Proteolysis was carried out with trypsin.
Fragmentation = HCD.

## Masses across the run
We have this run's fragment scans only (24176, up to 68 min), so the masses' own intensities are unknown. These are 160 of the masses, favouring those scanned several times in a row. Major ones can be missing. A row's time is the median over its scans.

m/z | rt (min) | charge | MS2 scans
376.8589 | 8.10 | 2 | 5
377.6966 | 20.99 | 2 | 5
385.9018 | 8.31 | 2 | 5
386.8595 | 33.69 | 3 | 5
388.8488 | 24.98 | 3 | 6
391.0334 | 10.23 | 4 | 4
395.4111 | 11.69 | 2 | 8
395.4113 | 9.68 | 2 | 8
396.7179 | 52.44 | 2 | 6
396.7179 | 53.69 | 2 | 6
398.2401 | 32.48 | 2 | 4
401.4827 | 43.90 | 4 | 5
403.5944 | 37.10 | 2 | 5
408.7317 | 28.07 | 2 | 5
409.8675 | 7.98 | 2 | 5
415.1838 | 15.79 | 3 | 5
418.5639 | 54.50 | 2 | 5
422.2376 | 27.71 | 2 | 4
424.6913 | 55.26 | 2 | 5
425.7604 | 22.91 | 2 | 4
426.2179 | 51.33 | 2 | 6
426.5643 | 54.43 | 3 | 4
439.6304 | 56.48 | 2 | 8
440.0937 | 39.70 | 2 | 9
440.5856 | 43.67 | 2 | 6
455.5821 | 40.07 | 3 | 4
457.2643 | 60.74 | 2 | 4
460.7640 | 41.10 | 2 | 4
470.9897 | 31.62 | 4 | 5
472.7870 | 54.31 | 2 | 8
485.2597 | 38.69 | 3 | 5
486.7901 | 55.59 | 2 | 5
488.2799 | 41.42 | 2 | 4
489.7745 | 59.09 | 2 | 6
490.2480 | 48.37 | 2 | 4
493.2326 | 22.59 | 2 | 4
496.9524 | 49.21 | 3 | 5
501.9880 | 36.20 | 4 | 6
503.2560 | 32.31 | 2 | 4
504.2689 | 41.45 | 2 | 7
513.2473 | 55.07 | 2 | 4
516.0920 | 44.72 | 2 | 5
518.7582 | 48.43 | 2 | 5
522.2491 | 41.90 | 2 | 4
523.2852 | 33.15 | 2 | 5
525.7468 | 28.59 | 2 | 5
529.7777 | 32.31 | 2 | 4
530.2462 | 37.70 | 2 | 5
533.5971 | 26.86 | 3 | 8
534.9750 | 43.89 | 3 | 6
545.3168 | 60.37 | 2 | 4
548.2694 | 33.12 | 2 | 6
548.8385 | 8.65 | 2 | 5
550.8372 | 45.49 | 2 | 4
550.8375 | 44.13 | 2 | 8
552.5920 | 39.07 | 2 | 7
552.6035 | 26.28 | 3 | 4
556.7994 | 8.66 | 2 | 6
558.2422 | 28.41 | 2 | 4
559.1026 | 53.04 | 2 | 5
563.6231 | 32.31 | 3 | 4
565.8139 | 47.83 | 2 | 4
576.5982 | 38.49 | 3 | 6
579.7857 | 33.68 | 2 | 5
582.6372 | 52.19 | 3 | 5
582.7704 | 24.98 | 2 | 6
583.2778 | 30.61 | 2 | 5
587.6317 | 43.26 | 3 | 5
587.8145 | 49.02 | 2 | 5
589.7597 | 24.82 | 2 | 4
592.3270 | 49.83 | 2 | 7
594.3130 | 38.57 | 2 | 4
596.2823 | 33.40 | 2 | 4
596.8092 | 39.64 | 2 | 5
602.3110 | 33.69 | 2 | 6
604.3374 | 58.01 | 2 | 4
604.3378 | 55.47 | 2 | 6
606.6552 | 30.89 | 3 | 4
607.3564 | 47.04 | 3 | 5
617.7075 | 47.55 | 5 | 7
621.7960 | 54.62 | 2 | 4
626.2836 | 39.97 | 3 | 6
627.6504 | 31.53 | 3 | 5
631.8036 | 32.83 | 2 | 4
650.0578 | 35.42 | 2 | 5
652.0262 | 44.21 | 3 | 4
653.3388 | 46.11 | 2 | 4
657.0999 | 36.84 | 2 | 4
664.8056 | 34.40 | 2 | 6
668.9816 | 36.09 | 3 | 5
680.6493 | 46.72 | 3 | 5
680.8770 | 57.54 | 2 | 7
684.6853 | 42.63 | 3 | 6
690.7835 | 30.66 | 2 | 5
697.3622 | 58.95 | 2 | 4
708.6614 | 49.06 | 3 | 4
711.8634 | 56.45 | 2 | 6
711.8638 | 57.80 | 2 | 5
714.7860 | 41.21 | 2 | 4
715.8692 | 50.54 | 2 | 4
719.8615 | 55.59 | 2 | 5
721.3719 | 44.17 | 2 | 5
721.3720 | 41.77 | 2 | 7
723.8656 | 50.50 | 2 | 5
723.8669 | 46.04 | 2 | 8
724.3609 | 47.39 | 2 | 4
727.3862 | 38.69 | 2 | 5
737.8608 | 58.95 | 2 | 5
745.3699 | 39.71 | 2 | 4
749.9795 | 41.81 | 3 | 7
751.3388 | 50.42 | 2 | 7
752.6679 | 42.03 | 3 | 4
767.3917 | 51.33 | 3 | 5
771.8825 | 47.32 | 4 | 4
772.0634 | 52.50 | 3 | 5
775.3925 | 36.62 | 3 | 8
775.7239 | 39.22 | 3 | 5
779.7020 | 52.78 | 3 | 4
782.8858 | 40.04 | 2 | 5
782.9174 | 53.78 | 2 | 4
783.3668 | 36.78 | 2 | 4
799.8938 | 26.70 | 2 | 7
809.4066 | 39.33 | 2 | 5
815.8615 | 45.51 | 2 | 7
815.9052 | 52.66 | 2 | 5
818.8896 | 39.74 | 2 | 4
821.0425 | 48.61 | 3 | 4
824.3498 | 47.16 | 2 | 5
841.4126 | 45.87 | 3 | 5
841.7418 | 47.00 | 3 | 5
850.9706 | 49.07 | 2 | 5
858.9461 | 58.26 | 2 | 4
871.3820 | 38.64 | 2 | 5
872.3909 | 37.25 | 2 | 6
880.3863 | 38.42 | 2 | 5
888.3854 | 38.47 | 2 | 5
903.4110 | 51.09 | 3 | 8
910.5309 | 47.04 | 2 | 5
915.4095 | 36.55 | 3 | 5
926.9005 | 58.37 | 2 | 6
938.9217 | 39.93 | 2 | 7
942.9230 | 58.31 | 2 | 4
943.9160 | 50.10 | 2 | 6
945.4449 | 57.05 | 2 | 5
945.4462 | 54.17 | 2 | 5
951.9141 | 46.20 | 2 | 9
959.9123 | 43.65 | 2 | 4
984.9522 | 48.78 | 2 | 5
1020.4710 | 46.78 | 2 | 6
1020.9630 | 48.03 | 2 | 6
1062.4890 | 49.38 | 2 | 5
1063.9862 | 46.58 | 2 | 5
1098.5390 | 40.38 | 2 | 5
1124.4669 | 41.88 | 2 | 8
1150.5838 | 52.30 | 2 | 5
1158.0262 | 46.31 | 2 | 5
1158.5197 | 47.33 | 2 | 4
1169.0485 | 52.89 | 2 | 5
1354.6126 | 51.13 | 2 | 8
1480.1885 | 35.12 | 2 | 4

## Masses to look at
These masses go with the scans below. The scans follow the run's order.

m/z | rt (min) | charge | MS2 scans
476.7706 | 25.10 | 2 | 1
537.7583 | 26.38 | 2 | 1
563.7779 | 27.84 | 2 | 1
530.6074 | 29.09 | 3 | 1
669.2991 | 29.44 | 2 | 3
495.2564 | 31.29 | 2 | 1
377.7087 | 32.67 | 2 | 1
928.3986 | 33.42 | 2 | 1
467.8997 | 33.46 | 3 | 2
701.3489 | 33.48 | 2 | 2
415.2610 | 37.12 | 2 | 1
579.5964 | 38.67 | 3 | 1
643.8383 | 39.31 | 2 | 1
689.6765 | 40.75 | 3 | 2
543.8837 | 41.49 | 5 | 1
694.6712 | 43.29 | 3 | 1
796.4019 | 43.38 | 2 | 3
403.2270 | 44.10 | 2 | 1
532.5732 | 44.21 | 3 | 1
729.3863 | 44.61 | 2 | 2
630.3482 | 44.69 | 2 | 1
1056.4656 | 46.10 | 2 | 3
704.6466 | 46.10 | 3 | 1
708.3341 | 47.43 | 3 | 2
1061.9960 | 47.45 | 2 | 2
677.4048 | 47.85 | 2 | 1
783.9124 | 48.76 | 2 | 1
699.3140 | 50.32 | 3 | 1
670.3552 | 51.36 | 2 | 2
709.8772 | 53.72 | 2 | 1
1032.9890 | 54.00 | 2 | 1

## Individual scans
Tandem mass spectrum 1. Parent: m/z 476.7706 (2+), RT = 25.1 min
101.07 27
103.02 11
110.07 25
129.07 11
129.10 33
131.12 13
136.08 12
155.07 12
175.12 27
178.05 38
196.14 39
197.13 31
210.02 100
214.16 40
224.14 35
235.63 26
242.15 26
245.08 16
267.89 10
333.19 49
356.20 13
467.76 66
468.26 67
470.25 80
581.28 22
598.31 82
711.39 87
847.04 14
Potential peptides: {"QLIQHGTR": "firm"}
Assigned peaks: 711.39 (y6) | 598.31 (y5) | 470.25 (y4) | 468.26 (precursor-17^2+) | 467.76 (precursor-18^2+) | 333.19 (y3) | 214.16 (a2) | 224.14 (b2-18) | 101.07 (a1) | 175.12 (y1) | 235.63 (y4^2+) | 242.15 (b2) | 110.07 (imm(H)) | 581.28 (y5-17) | 356.20 (y6^2+)

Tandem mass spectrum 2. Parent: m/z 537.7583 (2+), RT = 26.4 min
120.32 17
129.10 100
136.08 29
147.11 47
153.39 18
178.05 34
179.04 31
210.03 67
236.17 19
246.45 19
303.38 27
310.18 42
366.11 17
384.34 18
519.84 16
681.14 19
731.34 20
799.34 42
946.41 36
Potential peptides: {"KFASDSEYK": "good"}
Assigned peaks: 129.10 (y1-18) | 147.11 (y1) | 799.34 (y7) | 310.18 (y2) | 946.41 (y8) | 136.08 (imm(Y))

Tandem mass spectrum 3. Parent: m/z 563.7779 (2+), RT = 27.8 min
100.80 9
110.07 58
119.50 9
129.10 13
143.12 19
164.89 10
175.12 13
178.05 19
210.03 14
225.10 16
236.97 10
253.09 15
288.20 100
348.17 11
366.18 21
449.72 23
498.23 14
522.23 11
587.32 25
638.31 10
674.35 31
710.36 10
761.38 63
Potential peptides: {"LDHSSPSDLR": "firm"}
Assigned peaks: 288.20 (y2) | 761.38 (y7) | 110.07 (imm(H)) | 674.35 (y6) | 587.32 (y5) | 449.72 (y8^2+) | 366.18 (b3) | 225.10 (internal-HS) | 253.09 (internal-DH) | 498.23 (y9-18^2+) | 175.12 (y1) | 348.17 (b3-18) | 522.23 (b5-18)

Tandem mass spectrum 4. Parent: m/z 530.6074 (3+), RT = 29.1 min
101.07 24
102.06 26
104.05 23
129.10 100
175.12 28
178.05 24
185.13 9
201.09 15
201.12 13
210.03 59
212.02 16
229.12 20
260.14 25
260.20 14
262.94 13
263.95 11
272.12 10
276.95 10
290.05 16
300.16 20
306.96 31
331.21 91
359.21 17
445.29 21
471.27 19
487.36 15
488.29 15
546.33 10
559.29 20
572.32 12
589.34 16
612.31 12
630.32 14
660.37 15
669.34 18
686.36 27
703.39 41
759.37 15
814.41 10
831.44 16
Potential peptides: {"MKVEAAEQNTR[Deamidated]GVR": "good"}
Assigned peaks: 331.21 (y3) | 703.39 (y6) | 175.12 (y1) | 686.36 (y6-17) | 102.06 (imm(E)) | 260.14 (b2) | 101.07 (imm(Q)) | 104.05 (imm(M)) | 229.12 (internal-VE) | 559.29 (b5) | 300.16 (internal-VEA) | 471.27 (y4-17) | 359.21 (b3) | 831.44 (y7) | 589.34 (y5) | 201.09 (internal-EA) | 488.29 (y4) | 759.37 (b7) | 201.12 (internal-VE-28) | 572.32 (y5-17) | 612.31 (b6-18) | 814.41 (y7-17) | 272.12 (internal-EAA)

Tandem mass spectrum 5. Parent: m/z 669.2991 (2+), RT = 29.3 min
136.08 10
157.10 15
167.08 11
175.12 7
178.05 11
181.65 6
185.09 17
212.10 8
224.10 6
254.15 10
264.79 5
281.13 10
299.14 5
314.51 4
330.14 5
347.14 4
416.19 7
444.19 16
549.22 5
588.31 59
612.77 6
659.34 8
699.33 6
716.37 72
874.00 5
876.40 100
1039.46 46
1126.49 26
Potential peptides: no reliable match

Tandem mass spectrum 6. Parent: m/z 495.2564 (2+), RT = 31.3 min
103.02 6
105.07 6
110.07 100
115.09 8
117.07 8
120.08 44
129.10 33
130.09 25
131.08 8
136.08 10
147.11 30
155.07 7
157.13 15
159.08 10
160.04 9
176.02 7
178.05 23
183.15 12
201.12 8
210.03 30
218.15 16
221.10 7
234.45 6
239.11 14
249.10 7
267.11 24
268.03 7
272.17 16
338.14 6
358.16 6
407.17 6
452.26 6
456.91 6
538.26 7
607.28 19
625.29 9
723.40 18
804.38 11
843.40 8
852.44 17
Potential peptides: {"HEASLSFAK": "firm"}
Assigned peaks: 110.07 (imm(H)) | 120.08 (imm(F)) | 129.10 (y1-18) | 147.11 (y1) | 130.09 (y1-17) | 267.11 (b2) | 607.28 (b6-18) | 723.40 (y7) | 852.44 (y8) | 218.15 (y2) | 239.11 (a2) | 159.08 (internal-AS) | 625.29 (b6) | 131.08 (internal-AS-28) | 843.40 (b8) | 201.12 (y2-17) | 249.10 (b2-18) | 538.26 (b5) | 407.17 (b4-18) | 338.14 (b3)

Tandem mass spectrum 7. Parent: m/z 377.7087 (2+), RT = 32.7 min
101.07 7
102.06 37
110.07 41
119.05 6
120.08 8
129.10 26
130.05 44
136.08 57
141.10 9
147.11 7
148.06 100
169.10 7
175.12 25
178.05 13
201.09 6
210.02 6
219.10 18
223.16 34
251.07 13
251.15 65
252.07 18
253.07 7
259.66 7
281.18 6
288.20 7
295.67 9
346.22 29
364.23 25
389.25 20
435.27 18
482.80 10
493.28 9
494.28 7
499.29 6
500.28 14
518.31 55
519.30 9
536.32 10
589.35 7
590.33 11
Potential peptides: {"HLLATAE": "firm"}
Assigned peaks: 148.06 (y1) | 251.15 (b2) | 518.31 (b5-18) | 130.05 (y1-18) | 110.07 (imm(H)) | 102.06 (imm(E)) | 223.16 (a2) | 346.22 (b3-18) | 364.23 (b3) | 435.27 (b4) | 219.10 (y2) | 536.32 (b5) | 589.35 (b6-18) | 259.66 (b5-18^2+) | 201.09 (y2-18)

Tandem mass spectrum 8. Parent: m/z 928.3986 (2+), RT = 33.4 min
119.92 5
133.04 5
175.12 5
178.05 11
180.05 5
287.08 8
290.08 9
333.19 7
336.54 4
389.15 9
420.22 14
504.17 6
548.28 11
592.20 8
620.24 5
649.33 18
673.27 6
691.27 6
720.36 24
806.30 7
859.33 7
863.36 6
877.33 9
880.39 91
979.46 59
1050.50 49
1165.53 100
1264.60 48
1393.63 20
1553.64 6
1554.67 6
Potential peptides: {"ASGSC[Carbamidomethyl]EVDAVC[Carbamidomethyl]ATQSGTR": "firm"}
Assigned peaks: 1165.53 (y11) | 880.39 (y8) | 979.46 (y9) | 1050.50 (y10) | 1264.60 (y12) | 720.36 (y7) | 1393.63 (y13) | 649.33 (y6) | 420.22 (y4) | 548.28 (y5) | 389.15 (internal-C[Carbamidomethyl]EV) | 290.08 (internal-C[Carbamidomethyl]E) | 877.33 (b9) | 592.20 (b6) | 333.19 (y3) | 806.30 (b8) | 859.33 (b9-18) | 504.17 (internal-C[Carbamidomethyl]EVD) | 691.27 (b7) | 863.36 (y8-17) | 175.12 (y1) | 133.04 (imm(C(cam)))

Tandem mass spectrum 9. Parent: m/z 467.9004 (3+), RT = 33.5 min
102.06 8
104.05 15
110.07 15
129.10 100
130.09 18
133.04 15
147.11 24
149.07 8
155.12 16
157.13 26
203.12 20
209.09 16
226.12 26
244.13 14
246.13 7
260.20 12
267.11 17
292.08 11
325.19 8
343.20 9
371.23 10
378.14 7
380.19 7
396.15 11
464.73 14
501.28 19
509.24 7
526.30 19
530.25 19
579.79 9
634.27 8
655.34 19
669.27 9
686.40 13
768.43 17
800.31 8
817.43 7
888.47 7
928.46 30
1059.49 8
Potential peptides: {"DKVMC[Carbamidomethyl]IEHEIK": "firm"}
Assigned peaks: 129.10 (y1-18) | 928.46 (y7) | 226.12 (b2-18) | 147.11 (y1) | 530.25 (y8^2+) | 526.30 (y4) | 655.34 (y5) | 130.09 (y1-17) | 267.11 (internal-EH) | 768.43 (y6) | 110.07 (imm(H)) | 133.04 (imm(C(cam))) | 104.05 (imm(M)) | 244.13 (b2) | 464.73 (y7^2+) | 260.20 (y2) | 292.08 (internal-MC[Carbamidomethyl]) | 396.15 (internal-EHE) | 371.23 (y3-18) | 343.20 (b3) | 579.79 (y9^2+) | 325.19 (b3-18) | 102.06 (imm(E)) | 634.27 (b5) | 1059.49 (y8) | 509.24 (internal-IEHE) | 378.14 (internal-EHE-18) | 380.19 (internal-IEH)

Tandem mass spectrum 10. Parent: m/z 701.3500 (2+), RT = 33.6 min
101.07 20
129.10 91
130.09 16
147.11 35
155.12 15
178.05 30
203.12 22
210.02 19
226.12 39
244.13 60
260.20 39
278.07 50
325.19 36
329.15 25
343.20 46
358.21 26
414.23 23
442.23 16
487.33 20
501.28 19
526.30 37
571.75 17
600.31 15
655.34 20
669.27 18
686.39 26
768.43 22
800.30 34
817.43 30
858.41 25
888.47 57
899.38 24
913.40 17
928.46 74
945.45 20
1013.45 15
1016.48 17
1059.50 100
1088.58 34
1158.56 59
The same neutral mass as scan 9, at another charge and at about the same time. Shared peaks include that scan's b3, y1, y2, y4, y5, y6, y7 and y8.
Potential peptides: {"DKVMC[Carbamidomethyl]IEHEIK": "firm"}
Assigned peaks: 1059.50 (y8) | 129.10 (y1-18) | 928.46 (y7) | 244.13 (b2) | 1158.56 (y9) | 343.20 (b3) | 226.12 (b2-18) | 260.20 (y2) | 526.30 (y4) | 325.19 (b3-18) | 147.11 (y1) | 768.43 (y6) | 655.34 (y5) | 571.75 (b9^2+) | 130.09 (y1-17) | 1013.45 (b8)

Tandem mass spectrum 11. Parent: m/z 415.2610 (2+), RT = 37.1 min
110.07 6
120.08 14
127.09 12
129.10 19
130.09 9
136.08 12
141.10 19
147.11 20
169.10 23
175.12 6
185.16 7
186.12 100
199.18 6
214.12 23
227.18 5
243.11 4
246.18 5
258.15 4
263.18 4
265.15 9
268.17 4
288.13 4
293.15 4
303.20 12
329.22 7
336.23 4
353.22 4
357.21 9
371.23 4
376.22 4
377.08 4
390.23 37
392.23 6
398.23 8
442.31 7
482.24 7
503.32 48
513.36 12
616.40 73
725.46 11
Potential peptides: {"NVILSGVK": "firm"}
Assigned peaks: 186.12 (a2) | 616.40 (y6) | 503.32 (y5) | 390.23 (y4) | 214.12 (b2) | 147.11 (y1) | 129.10 (y1-18) | 303.20 (y3) | 357.21 (internal-LSGV) | 130.09 (y1-17) | 199.18 (internal-IL-28) | 246.18 (y2) | 227.18 (internal-IL) | 371.23 (internal-ILSG) | 258.15 (internal-LSG)

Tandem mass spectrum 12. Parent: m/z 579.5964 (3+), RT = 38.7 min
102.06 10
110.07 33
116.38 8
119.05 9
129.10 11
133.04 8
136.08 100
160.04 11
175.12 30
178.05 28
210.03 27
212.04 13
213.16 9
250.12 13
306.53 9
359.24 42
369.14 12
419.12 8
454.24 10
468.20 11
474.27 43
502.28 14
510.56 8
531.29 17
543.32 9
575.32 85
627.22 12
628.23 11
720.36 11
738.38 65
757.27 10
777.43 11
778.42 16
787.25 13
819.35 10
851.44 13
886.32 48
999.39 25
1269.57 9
Potential peptides: {"VC[Carbamidomethyl]AHC[Carbamidomethyl]EELYTDALR": "firm"}
Assigned peaks: 136.08 (imm(Y)) | 575.32 (y5) | 738.38 (y6) | 886.32 (b7) | 474.27 (y4) | 359.24 (y3) | 110.07 (imm(H)) | 175.12 (y1) | 999.39 (b8) | 369.14 (internal-C[Carbamidomethyl]AH) | 628.23 (b5) | 468.20 (b4) | 720.36 (y6-18) | 102.06 (imm(E)) | 757.27 (b6) | 819.35 (y13^2+) | 1269.57 (y10) | 419.12 (internal-C[Carbamidomethyl]EE) | 133.04 (imm(C(cam)))

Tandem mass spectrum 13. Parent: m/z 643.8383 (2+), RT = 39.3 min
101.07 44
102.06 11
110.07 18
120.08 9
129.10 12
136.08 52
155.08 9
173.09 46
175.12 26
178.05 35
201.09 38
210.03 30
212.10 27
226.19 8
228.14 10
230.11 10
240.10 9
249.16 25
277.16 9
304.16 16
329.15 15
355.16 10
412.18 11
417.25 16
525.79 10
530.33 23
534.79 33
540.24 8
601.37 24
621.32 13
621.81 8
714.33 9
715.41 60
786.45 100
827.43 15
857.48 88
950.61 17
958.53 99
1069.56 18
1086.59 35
Potential peptides: {"AEQTAANALLER": "firm"}
Assigned peaks: 786.45 (y7) | 958.53 (y9) | 857.48 (y8) | 715.41 (y6) | 173.09 (a2) | 101.07 (imm(Q)) | 201.09 (b2) | 1086.59 (y10) | 534.79 (y10-18^2+) | 212.10 (internal-QT-18) | 175.12 (y1) | 601.37 (y5) | 530.33 (y4) | 1069.56 (y10-17) | 304.16 (y2) | 417.25 (y3) | 329.15 (b3) | 102.06 (imm(E)) | 412.18 (b4-18) | 230.11 (internal-QT)

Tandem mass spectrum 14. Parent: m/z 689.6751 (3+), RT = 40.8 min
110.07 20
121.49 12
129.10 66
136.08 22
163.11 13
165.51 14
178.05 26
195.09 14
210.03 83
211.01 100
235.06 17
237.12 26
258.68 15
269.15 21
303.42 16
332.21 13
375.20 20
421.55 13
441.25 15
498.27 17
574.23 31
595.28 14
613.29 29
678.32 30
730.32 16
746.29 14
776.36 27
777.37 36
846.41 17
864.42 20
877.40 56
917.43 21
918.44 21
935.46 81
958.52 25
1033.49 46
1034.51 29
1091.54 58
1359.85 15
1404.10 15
Potential peptides: {"KYSQGNVSAVGVTYDGHTAL": "firm"}
Assigned peaks: 935.46 (b9) | 1091.54 (b11) | 877.40 (y8) | 1033.49 (y10) | 777.37 (b7) | 678.32 (b6) | 1034.51 (b10) | 613.29 (y6) | 776.36 (y7) | 136.08 (imm(Y)) | 918.44 (b9-17) | 110.07 (imm(H)) | 864.42 (b8) | 846.41 (b8-18) | 498.27 (y5) | 441.25 (y4) | 195.09 (internal-GH) | 595.28 (y6-18)

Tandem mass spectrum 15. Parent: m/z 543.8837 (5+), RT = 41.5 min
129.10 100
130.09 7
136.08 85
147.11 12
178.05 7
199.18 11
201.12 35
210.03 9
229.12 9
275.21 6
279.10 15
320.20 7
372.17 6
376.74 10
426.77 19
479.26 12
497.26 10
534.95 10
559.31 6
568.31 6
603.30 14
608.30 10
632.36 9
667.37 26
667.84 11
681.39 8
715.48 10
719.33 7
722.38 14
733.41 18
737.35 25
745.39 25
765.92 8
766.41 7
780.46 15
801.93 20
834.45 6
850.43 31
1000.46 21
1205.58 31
Potential peptides: {"VKETTYYDILGVKPNC[Carbamidomethyl]TTDELKK": "firm"}
Assigned peaks: 129.10 (y1-18) | 136.08 (imm(Y)) | 201.12 (internal-DI-28) | 1205.58 (y10) | 745.39 (y13^2+) | 1000.46 (b8) | 801.93 (y14^2+) | 733.41 (y6) | 279.10 (internal-YD) | 722.38 (b6) | 603.30 (y10^2+) | 147.11 (y1) | 497.26 (y13^3+) | 534.95 (y14^3+) | 229.12 (internal-DI) | 632.36 (y5) | 130.09 (y1-17) | 834.45 (y7) | 559.31 (b5) | 275.21 (y2)

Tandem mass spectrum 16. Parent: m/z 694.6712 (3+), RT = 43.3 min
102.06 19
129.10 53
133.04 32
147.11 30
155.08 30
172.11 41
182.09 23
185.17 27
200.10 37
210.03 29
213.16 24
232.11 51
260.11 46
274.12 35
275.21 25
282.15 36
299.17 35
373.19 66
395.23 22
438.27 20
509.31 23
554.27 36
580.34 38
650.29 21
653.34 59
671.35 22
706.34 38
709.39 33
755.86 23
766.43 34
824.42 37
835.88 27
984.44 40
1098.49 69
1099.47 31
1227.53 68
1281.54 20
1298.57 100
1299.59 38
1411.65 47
Potential peptides: {"QAVLC[Carbamidomethyl]VLAENC[Carbamidomethyl]DEAAYKK": "firm"}
Assigned peaks: 1298.57 (y11) | 1098.49 (y9) | 1227.53 (y10) | 373.19 (internal-VLC[Carbamidomethyl]) | 653.34 (b6-18) | 129.10 (y1-18) | 232.11 (internal-C[Carbamidomethyl]V-28) | 1411.65 (y12) | 260.11 (internal-C[Carbamidomethyl]V) | 172.11 (a2) | 984.44 (y8) | 706.34 (y12^2+) | 580.34 (y5) | 200.10 (b2) | 824.42 (y7) | 554.27 (b5-18) | 282.15 (b3-17) | 274.12 (internal-LC[Carbamidomethyl]) | 299.17 (b3) | 766.43 (b7-18) | 709.39 (y6) | 133.04 (imm(C(cam))) | 147.11 (y1) | 185.17 (internal-VL-28) | 835.88 (y14^2+) | 275.21 (y2) | 213.16 (internal-VL) | 182.09 (b2-18) | 755.86 (y13^2+) | 509.31 (y4) | 671.35 (b6) | 395.23 (b4-17) | 438.27 (y3) | 1281.54 (y11-17) | 102.06 (imm(E))

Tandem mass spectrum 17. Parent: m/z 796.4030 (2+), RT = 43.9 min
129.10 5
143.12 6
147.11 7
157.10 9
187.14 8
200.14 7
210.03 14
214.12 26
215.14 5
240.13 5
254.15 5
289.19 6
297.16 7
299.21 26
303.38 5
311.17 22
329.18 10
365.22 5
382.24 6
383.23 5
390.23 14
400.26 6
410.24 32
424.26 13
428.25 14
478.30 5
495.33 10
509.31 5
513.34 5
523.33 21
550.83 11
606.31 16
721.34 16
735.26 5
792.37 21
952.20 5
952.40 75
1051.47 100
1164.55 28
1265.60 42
Potential peptides: {"VGGLTIVC[Carbamidomethyl]ADTDTAAK": "firm"}
Assigned peaks: 1051.47 (y10) | 952.40 (y9) | 1265.60 (y12) | 410.24 (b5-18) | 1164.55 (y11) | 214.12 (b3) | 792.37 (y8) | 523.33 (b6-18) | 606.31 (y6) | 721.34 (y7) | 390.23 (y4) | 428.25 (b5) | 329.18 (internal-GGLT) | 157.10 (b2) | 200.14 (y2-18) | 147.11 (y1) | 400.26 (a5) | 289.19 (y3) | 129.10 (a2)

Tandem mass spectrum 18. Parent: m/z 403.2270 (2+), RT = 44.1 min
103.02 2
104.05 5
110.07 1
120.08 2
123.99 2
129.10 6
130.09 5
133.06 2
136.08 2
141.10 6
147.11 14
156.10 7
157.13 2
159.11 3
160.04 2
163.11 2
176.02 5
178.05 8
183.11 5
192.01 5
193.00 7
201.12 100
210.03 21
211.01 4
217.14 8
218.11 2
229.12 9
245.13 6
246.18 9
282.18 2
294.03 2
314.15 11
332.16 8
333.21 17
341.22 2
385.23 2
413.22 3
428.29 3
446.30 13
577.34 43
Potential peptides: {"DIMLSVK": "firm"}
Assigned peaks: 201.12 (a2) | 577.34 (y5) | 333.21 (y3) | 147.11 (y1) | 446.30 (y4) | 229.12 (b2) | 246.18 (y2) | 332.16 (a3) | 217.14 (internal-IM-28) | 245.13 (internal-IM) | 129.10 (y1-18) | 104.05 (imm(M)) | 130.09 (y1-17) | 428.29 (y4-18)

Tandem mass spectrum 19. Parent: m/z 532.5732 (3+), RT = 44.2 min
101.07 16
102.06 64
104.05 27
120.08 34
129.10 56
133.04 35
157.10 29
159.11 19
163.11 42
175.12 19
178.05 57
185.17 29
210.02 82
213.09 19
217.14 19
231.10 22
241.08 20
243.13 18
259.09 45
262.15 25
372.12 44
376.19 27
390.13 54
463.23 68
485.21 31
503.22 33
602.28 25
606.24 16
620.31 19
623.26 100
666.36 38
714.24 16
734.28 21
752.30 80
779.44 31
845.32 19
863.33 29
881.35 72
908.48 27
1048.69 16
Potential peptides: {"EEMLVIEEC[Carbamidomethyl]SNSR": "firm"}
Assigned peaks: 623.26 (y5) | 752.30 (y6) | 881.35 (y7) | 463.23 (y4) | 102.06 (a1) | 390.13 (b3) | 259.09 (b2) | 372.12 (b3-18) | 133.04 (imm(C(cam))) | 503.22 (b4) | 485.21 (b4-18) | 863.33 (y7-18) | 376.19 (y3) | 104.05 (imm(M)) | 602.28 (b5) | 262.15 (y2) | 231.10 (a2) | 734.28 (y6-18) | 241.08 (b2-18) | 175.12 (y1) | 243.13 (internal-IE) | 606.24 (y5-17)

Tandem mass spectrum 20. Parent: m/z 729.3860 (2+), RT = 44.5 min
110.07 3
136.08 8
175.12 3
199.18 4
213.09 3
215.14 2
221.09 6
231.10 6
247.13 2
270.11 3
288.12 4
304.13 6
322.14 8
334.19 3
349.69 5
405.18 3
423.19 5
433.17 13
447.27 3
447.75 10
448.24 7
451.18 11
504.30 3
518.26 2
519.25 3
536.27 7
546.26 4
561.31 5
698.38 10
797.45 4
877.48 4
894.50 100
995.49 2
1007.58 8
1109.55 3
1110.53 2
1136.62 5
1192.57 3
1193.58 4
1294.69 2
Potential peptides: {"YGTEIPVHILC[Carbamidomethyl]R": "good"}
Assigned peaks: 894.50 (y7) | 433.17 (b4-18) | 451.18 (b4) | 447.75 (y7^2+) | 698.38 (y5) | 1007.58 (y8) | 322.14 (b3) | 136.08 (imm(Y)) | 448.24 (y3) | 304.13 (b3-18) | 221.09 (b2) | 231.10 (internal-TE) | 561.31 (y4) | 423.19 (a4) | 1136.62 (y9) | 546.26 (b5-18) | 288.12 (internal-GTE) | 797.45 (y6) | 877.48 (y7-17) | 270.11 (internal-GTE-18) | 110.07 (imm(H)) | 447.27 (internal-IPVH) | 213.09 (internal-TE-18) | 334.19 (internal-PVH) | 175.12 (y1) | 504.30 (y8^2+) | 1294.69 (y11)

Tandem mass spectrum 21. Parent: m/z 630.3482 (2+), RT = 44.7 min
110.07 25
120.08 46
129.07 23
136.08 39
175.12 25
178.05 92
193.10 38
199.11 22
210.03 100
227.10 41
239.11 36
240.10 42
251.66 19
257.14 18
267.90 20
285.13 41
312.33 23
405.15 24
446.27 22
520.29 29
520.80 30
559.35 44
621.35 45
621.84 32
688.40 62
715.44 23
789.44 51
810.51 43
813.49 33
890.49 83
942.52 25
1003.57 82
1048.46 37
Potential peptides: {"QQLTTEIASLR": "firm"}
Assigned peaks: 890.49 (y8) | 1003.57 (y9) | 688.40 (y6) | 789.44 (y7) | 621.35 (precursor-18^2+) | 559.35 (y5) | 240.10 (b2-17) | 239.11 (b2-18) | 621.84 (precursor-17^2+) | 175.12 (y1) | 446.27 (y4)

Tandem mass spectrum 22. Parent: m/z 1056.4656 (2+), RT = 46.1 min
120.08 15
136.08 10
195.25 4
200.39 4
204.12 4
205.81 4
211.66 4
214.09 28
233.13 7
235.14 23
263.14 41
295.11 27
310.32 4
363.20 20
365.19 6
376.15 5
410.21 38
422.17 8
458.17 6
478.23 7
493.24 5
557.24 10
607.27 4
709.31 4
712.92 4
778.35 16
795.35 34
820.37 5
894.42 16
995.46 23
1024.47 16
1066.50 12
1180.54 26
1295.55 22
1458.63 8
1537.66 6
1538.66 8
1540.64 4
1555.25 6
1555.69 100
Potential peptides: {"YVFM[Oxidation]PYDNATVSTEDTSR": "firm"}
Assigned peaks: 1555.69 (y14) | 263.14 (b2) | 410.21 (b3) | 795.35 (y7) | 295.11 (internal-FM[Oxidation]) | 1180.54 (y11) | 235.14 (a2) | 995.46 (y9) | 1295.55 (y12) | 363.20 (y3) | 778.35 (y14^2+) | 1024.47 (precursor-64^2+) | 894.42 (y8) | 120.08 (imm(F)) | 1066.50 (y10) | 136.08 (imm(Y)) | 557.24 (b4) | 1458.63 (y13) | 1538.66 (y14-17) | 478.23 (y4) | 1537.66 (y14-18) | 493.24 (b4-64) | 607.27 (y5)

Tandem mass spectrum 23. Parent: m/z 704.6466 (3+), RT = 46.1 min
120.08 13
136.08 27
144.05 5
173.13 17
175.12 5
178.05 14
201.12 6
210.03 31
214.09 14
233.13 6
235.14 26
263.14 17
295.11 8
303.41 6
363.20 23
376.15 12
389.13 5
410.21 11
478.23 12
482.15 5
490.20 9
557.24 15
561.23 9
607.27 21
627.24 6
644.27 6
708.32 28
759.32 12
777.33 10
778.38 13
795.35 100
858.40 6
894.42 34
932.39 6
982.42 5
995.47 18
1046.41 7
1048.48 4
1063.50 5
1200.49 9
The same neutral mass as scan 22, at another charge and at about the same time. Shared peaks include that scan's b3, b4, y3, y4, y5, y7, y8 and y9.
Potential peptides: {"YVFM[Oxidation]PYDNATVSTEDTSR": "firm"}
Assigned peaks: 795.35 (y7) | 894.42 (y8) | 708.32 (y6) | 136.08 (imm(Y)) | 235.14 (a2) | 363.20 (y3) | 607.27 (y5) | 995.47 (y9) | 173.13 (internal-TV-28) | 263.14 (b2) | 557.24 (b4) | 120.08 (imm(F)) | 376.15 (internal-PYD) | 478.23 (y4) | 410.21 (b3) | 777.33 (y7-18) | 561.23 (internal-PYDNA) | 1200.49 (b10-18) | 295.11 (internal-FM[Oxidation]) | 1046.41 (b8) | 201.12 (internal-TV) | 932.39 (b7) | 175.12 (y1) | 1048.48 (y10-18)

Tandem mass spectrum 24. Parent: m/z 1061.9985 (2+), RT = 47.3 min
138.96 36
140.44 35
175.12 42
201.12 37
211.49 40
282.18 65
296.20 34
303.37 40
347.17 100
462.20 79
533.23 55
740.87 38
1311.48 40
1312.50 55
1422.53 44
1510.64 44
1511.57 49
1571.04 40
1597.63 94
Potential peptides: {"VLSILSAQC[Carbamidomethyl]NGC[Carbamidomethyl]STVAN[Deamidated]GDR": "good"}
Assigned peaks: 347.17 (y3) | 1597.63 (y15) | 462.20 (y4) | 282.18 (b3-18) | 533.23 (y5) | 1422.53 (y13-17) | 175.12 (y1) | 201.12 (internal-LS)

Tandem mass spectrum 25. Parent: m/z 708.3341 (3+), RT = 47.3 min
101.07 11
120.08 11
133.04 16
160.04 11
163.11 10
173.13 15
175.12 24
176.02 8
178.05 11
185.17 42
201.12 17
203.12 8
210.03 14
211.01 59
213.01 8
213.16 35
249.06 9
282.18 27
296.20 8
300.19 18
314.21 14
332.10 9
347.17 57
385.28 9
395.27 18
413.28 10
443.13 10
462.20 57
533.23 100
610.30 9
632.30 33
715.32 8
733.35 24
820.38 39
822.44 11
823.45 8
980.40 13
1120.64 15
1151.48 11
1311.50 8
The same neutral mass as scan 24, at another charge and at about the same time. The peaks in common include that scan's y1, y3, y4 and y5.
Potential peptides: {"VLSILSAQC[Carbamidomethyl]NGC[Carbamidomethyl]STVAN[Deamidated]GDR": "firm"}
Assigned peaks: 533.23 (y5) | 462.20 (y4) | 347.17 (y3) | 185.17 (a2) | 820.38 (y8) | 213.16 (b2) | 632.30 (y6) | 282.18 (b3-18) | 175.12 (y1) | 733.35 (y7) | 395.27 (b4-18) | 300.19 (b3) | 201.12 (internal-LS) | 133.04 (imm(C(cam))) | 173.13 (internal-LS-28) | 314.21 (internal-LSI) | 980.40 (y9) | 101.07 (imm(Q)) | 1151.48 (y11) | 413.28 (b4) | 332.10 (internal-C[Carbamidomethyl]NG) | 385.28 (a4) | 1311.50 (y12) | 296.20 (internal-LSI-18)

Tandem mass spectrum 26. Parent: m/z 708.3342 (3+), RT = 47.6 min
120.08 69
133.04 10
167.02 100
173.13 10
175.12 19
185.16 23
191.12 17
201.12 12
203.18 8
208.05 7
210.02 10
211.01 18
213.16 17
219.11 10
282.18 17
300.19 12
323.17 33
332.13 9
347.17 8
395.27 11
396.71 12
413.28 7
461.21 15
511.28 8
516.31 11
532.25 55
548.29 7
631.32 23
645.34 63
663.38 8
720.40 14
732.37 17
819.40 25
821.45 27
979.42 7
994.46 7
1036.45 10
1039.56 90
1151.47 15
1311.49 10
Same precursor as scan 25 and at about the same time. A modification may sit on another residue here, which would move the fragments between the two sites. Recurring here: scan 25's b2, b3, b4, y1, y3, y11 and y12.
Potential peptides: {"VLSILSAQC[Carbamidomethyl]N[Deamidated]GC[Carbamidomethyl]STVANGDR": "good"}
Assigned peaks: 532.25 (y5) | 819.40 (y8) | 631.32 (y6) | 185.16 (a2) | 175.12 (y1) | 213.16 (b2) | 282.18 (b3-18) | 732.37 (y7) | 461.21 (y4) | 1151.47 (y11) | 300.19 (b3) | 395.27 (b4-18) | 1311.49 (y12) | 133.04 (imm(C(cam))) | 1036.45 (y10) | 347.17 (y3) | 979.42 (y9) | 413.28 (b4)

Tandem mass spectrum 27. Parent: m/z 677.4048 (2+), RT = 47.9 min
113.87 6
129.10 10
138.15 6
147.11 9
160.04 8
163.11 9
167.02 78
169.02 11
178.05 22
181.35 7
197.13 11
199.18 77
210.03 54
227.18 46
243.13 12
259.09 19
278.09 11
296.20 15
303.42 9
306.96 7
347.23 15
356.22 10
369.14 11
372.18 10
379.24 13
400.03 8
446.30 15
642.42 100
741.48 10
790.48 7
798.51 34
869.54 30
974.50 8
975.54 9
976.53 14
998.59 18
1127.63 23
Potential peptides: {"LLEEAGVPVVTVK": "firm"}
Assigned peaks: 642.42 (y6) | 199.18 (a2) | 227.18 (b2) | 798.51 (y8) | 869.54 (y9) | 1127.63 (y11) | 259.09 (internal-EE) | 998.59 (y10) | 296.20 (internal-VPV) | 347.23 (y3) | 446.30 (y4) | 243.13 (internal-LE) | 197.13 (internal-VP) | 356.22 (b3) | 129.10 (y1-18) | 372.18 (internal-LEE) | 741.48 (y7) | 147.11 (y1)

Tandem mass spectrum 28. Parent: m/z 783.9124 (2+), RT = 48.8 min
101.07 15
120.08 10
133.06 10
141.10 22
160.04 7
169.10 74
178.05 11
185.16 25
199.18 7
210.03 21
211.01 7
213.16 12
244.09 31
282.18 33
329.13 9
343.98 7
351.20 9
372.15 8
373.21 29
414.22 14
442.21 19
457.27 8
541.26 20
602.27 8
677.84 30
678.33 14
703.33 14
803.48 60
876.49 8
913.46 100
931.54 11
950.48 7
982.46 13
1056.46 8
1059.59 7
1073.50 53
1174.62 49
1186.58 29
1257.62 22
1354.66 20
Potential peptides: {"VLPALC[Carbamidomethyl]PLTNDPEK": "firm"}
Assigned peaks: 913.46 (y8) | 169.10 (internal-PA) | 1073.50 (y9) | 282.18 (internal-LPA) | 677.84 (y12^2+) | 1186.58 (y10) | 373.21 (y3) | 185.16 (a2) | 141.10 (internal-PA-28) | 1257.62 (y11) | 1354.66 (y12) | 541.26 (internal-PLTND) | 442.21 (internal-PALC[Carbamidomethyl]) | 703.33 (y6) | 213.16 (b2) | 1056.46 (y9-17) | 602.27 (y5)

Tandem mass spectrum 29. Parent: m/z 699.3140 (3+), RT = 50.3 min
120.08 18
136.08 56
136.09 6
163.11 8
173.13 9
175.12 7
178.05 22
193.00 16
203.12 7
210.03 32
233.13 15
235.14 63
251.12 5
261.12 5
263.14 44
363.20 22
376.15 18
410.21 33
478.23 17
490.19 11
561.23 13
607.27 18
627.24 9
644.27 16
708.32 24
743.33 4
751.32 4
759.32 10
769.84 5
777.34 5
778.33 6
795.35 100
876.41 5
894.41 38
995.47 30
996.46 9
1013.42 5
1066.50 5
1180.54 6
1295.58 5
Against scan 22, the neutral mass is about 16.00 Da lighter. Shared peaks include that scan's y4, y5, y7, y8, y9, y10, y11 and y12.
Potential peptides: {"YVFMPYDNATVSTEDTSR": "firm"}
Assigned peaks: 795.35 (y7) | 235.14 (a2) | 136.08 (imm(Y)) | 263.14 (b2) | 894.41 (y8) | 410.21 (b3) | 995.47 (y9) | 708.32 (y6) | 363.20 (y3) | 376.15 (internal-PYD) | 607.27 (y5) | 120.08 (imm(F)) | 478.23 (y4) | 233.13 (internal-PY-28) | 561.23 (internal-PYDNA) | 490.19 (internal-PYDN) | 175.12 (y1) | 1180.54 (y11) | 778.33 (y7-17) | 769.84 (y14-17^2+) | 1295.58 (y12) | 1066.50 (y10) | 261.12 (internal-PY) | 876.41 (y8-18) | 777.34 (y7-18) | 1013.42 (b8-17)

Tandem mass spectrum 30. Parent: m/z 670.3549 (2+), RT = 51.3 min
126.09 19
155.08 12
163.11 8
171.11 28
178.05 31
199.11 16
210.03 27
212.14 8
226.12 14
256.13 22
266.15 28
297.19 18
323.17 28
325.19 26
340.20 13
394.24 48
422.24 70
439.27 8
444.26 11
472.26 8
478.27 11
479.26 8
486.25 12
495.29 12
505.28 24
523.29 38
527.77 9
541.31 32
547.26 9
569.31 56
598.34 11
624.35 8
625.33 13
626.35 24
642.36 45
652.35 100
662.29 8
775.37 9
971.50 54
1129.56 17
Potential peptides: {"IPGTPVIDWADR": "good"}
Assigned peaks: 971.50 (y8) | 1129.56 (y10) | 486.25 (y8^2+) | 527.77 (y9-18^2+) | 547.26 (y4) | 775.37 (y6) | 662.29 (y5)

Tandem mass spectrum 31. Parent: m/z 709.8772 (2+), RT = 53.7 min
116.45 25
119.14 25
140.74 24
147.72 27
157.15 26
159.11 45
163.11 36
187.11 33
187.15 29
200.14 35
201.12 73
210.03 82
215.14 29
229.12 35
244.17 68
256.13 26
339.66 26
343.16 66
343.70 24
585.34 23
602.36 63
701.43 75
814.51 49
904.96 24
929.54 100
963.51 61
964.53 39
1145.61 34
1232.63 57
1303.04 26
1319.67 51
Potential peptides: {"VSSSEDLVNLLSR": "firm"}
Assigned peaks: 929.54 (y8) | 701.43 (y6) | 201.12 (internal-LS) | 343.16 (b4-18) | 602.36 (y5) | 1232.63 (y11) | 1319.67 (y12) | 814.51 (y7) | 159.11 (a2) | 229.12 (internal-DL) | 1145.61 (y10) | 187.11 (b2) | 256.13 (b3-18) | 585.34 (y5-17)

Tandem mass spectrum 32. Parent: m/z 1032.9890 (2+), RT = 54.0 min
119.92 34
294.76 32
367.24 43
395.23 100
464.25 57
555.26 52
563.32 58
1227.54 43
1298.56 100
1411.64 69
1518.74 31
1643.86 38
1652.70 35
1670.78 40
Against scan 16, the neutral mass is about 17.03 Da lighter. Recurring here: that scan's y10, y11 and y12.
Potential peptides: {"[Gln->pyro-Glu]-QAVLC[Carbamidomethyl]VLAENC[Carbamidomethyl]DEAAYKK": "good"}
Assigned peaks: 395.23 (b4) | 1298.56 (y11) | 1411.64 (y12) | 563.32 (y5-17) | 555.26 (b5) | 1227.54 (y10) | 1670.78 (y14)

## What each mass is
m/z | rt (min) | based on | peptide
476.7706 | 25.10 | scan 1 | QLIQHGTR
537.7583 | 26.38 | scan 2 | KFASDSEYK
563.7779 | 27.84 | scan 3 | LDHSSPSDLR
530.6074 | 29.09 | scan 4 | MKVEAAEQNTR[Deamidated]GVR
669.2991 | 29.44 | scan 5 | not assigned
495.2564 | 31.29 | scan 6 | HEASLSFAK
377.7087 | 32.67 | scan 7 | HLLATAE
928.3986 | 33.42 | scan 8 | ASGSC[Carbamidomethyl]EVDAVC[Carbamidomethyl]ATQSGTR
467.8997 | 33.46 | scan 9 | DKVMC[Carbamidomethyl]IEHEIK
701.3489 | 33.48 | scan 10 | DKVMC[Carbamidomethyl]IEHEIK
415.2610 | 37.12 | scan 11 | NVILSGVK
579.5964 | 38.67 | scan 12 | VC[Carbamidomethyl]AHC[Carbamidomethyl]EELYTDALR
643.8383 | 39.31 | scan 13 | AEQTAANALLER
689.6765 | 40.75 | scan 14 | KYSQGNVSAVGVTYDGHTAL
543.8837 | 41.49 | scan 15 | VKETTYYDILGVKPNC[Carbamidomethyl]TTDELKK
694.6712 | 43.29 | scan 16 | QAVLC[Carbamidomethyl]VLAENC[Carbamidomethyl]DEAAYKK
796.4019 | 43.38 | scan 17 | VGGLTIVC[Carbamidomethyl]ADTDTAAK
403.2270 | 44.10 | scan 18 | DIMLSVK
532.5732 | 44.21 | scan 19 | EEMLVIEEC[Carbamidomethyl]SNSR
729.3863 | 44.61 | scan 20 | YGTEIPVHILC[Carbamidomethyl]R
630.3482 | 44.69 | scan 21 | QQLTTEIASLR
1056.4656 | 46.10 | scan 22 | YVFM[Oxidation]PYDNATVSTEDTSR
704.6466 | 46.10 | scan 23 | YVFM[Oxidation]PYDNATVSTEDTSR
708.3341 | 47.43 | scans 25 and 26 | VLSILSAQC[Carbamidomethyl]NGC[Carbamidomethyl]STVAN[Deamidated]GDR
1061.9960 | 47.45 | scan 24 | VLSILSAQC[Carbamidomethyl]NGC[Carbamidomethyl]STVAN[Deamidated]GDR
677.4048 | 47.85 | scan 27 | LLEEAGVPVVTVK
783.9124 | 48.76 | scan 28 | VLPALC[Carbamidomethyl]PLTNDPEK
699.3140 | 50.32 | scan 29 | YVFMPYDNATVSTEDTSR
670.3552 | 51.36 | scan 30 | IPGTPVIDWADR
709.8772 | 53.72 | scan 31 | VSSSEDLVNLLSR
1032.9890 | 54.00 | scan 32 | [Gln->pyro-Glu]-QAVLC[Carbamidomethyl]VLAENC[Carbamidomethyl]DEAAYKK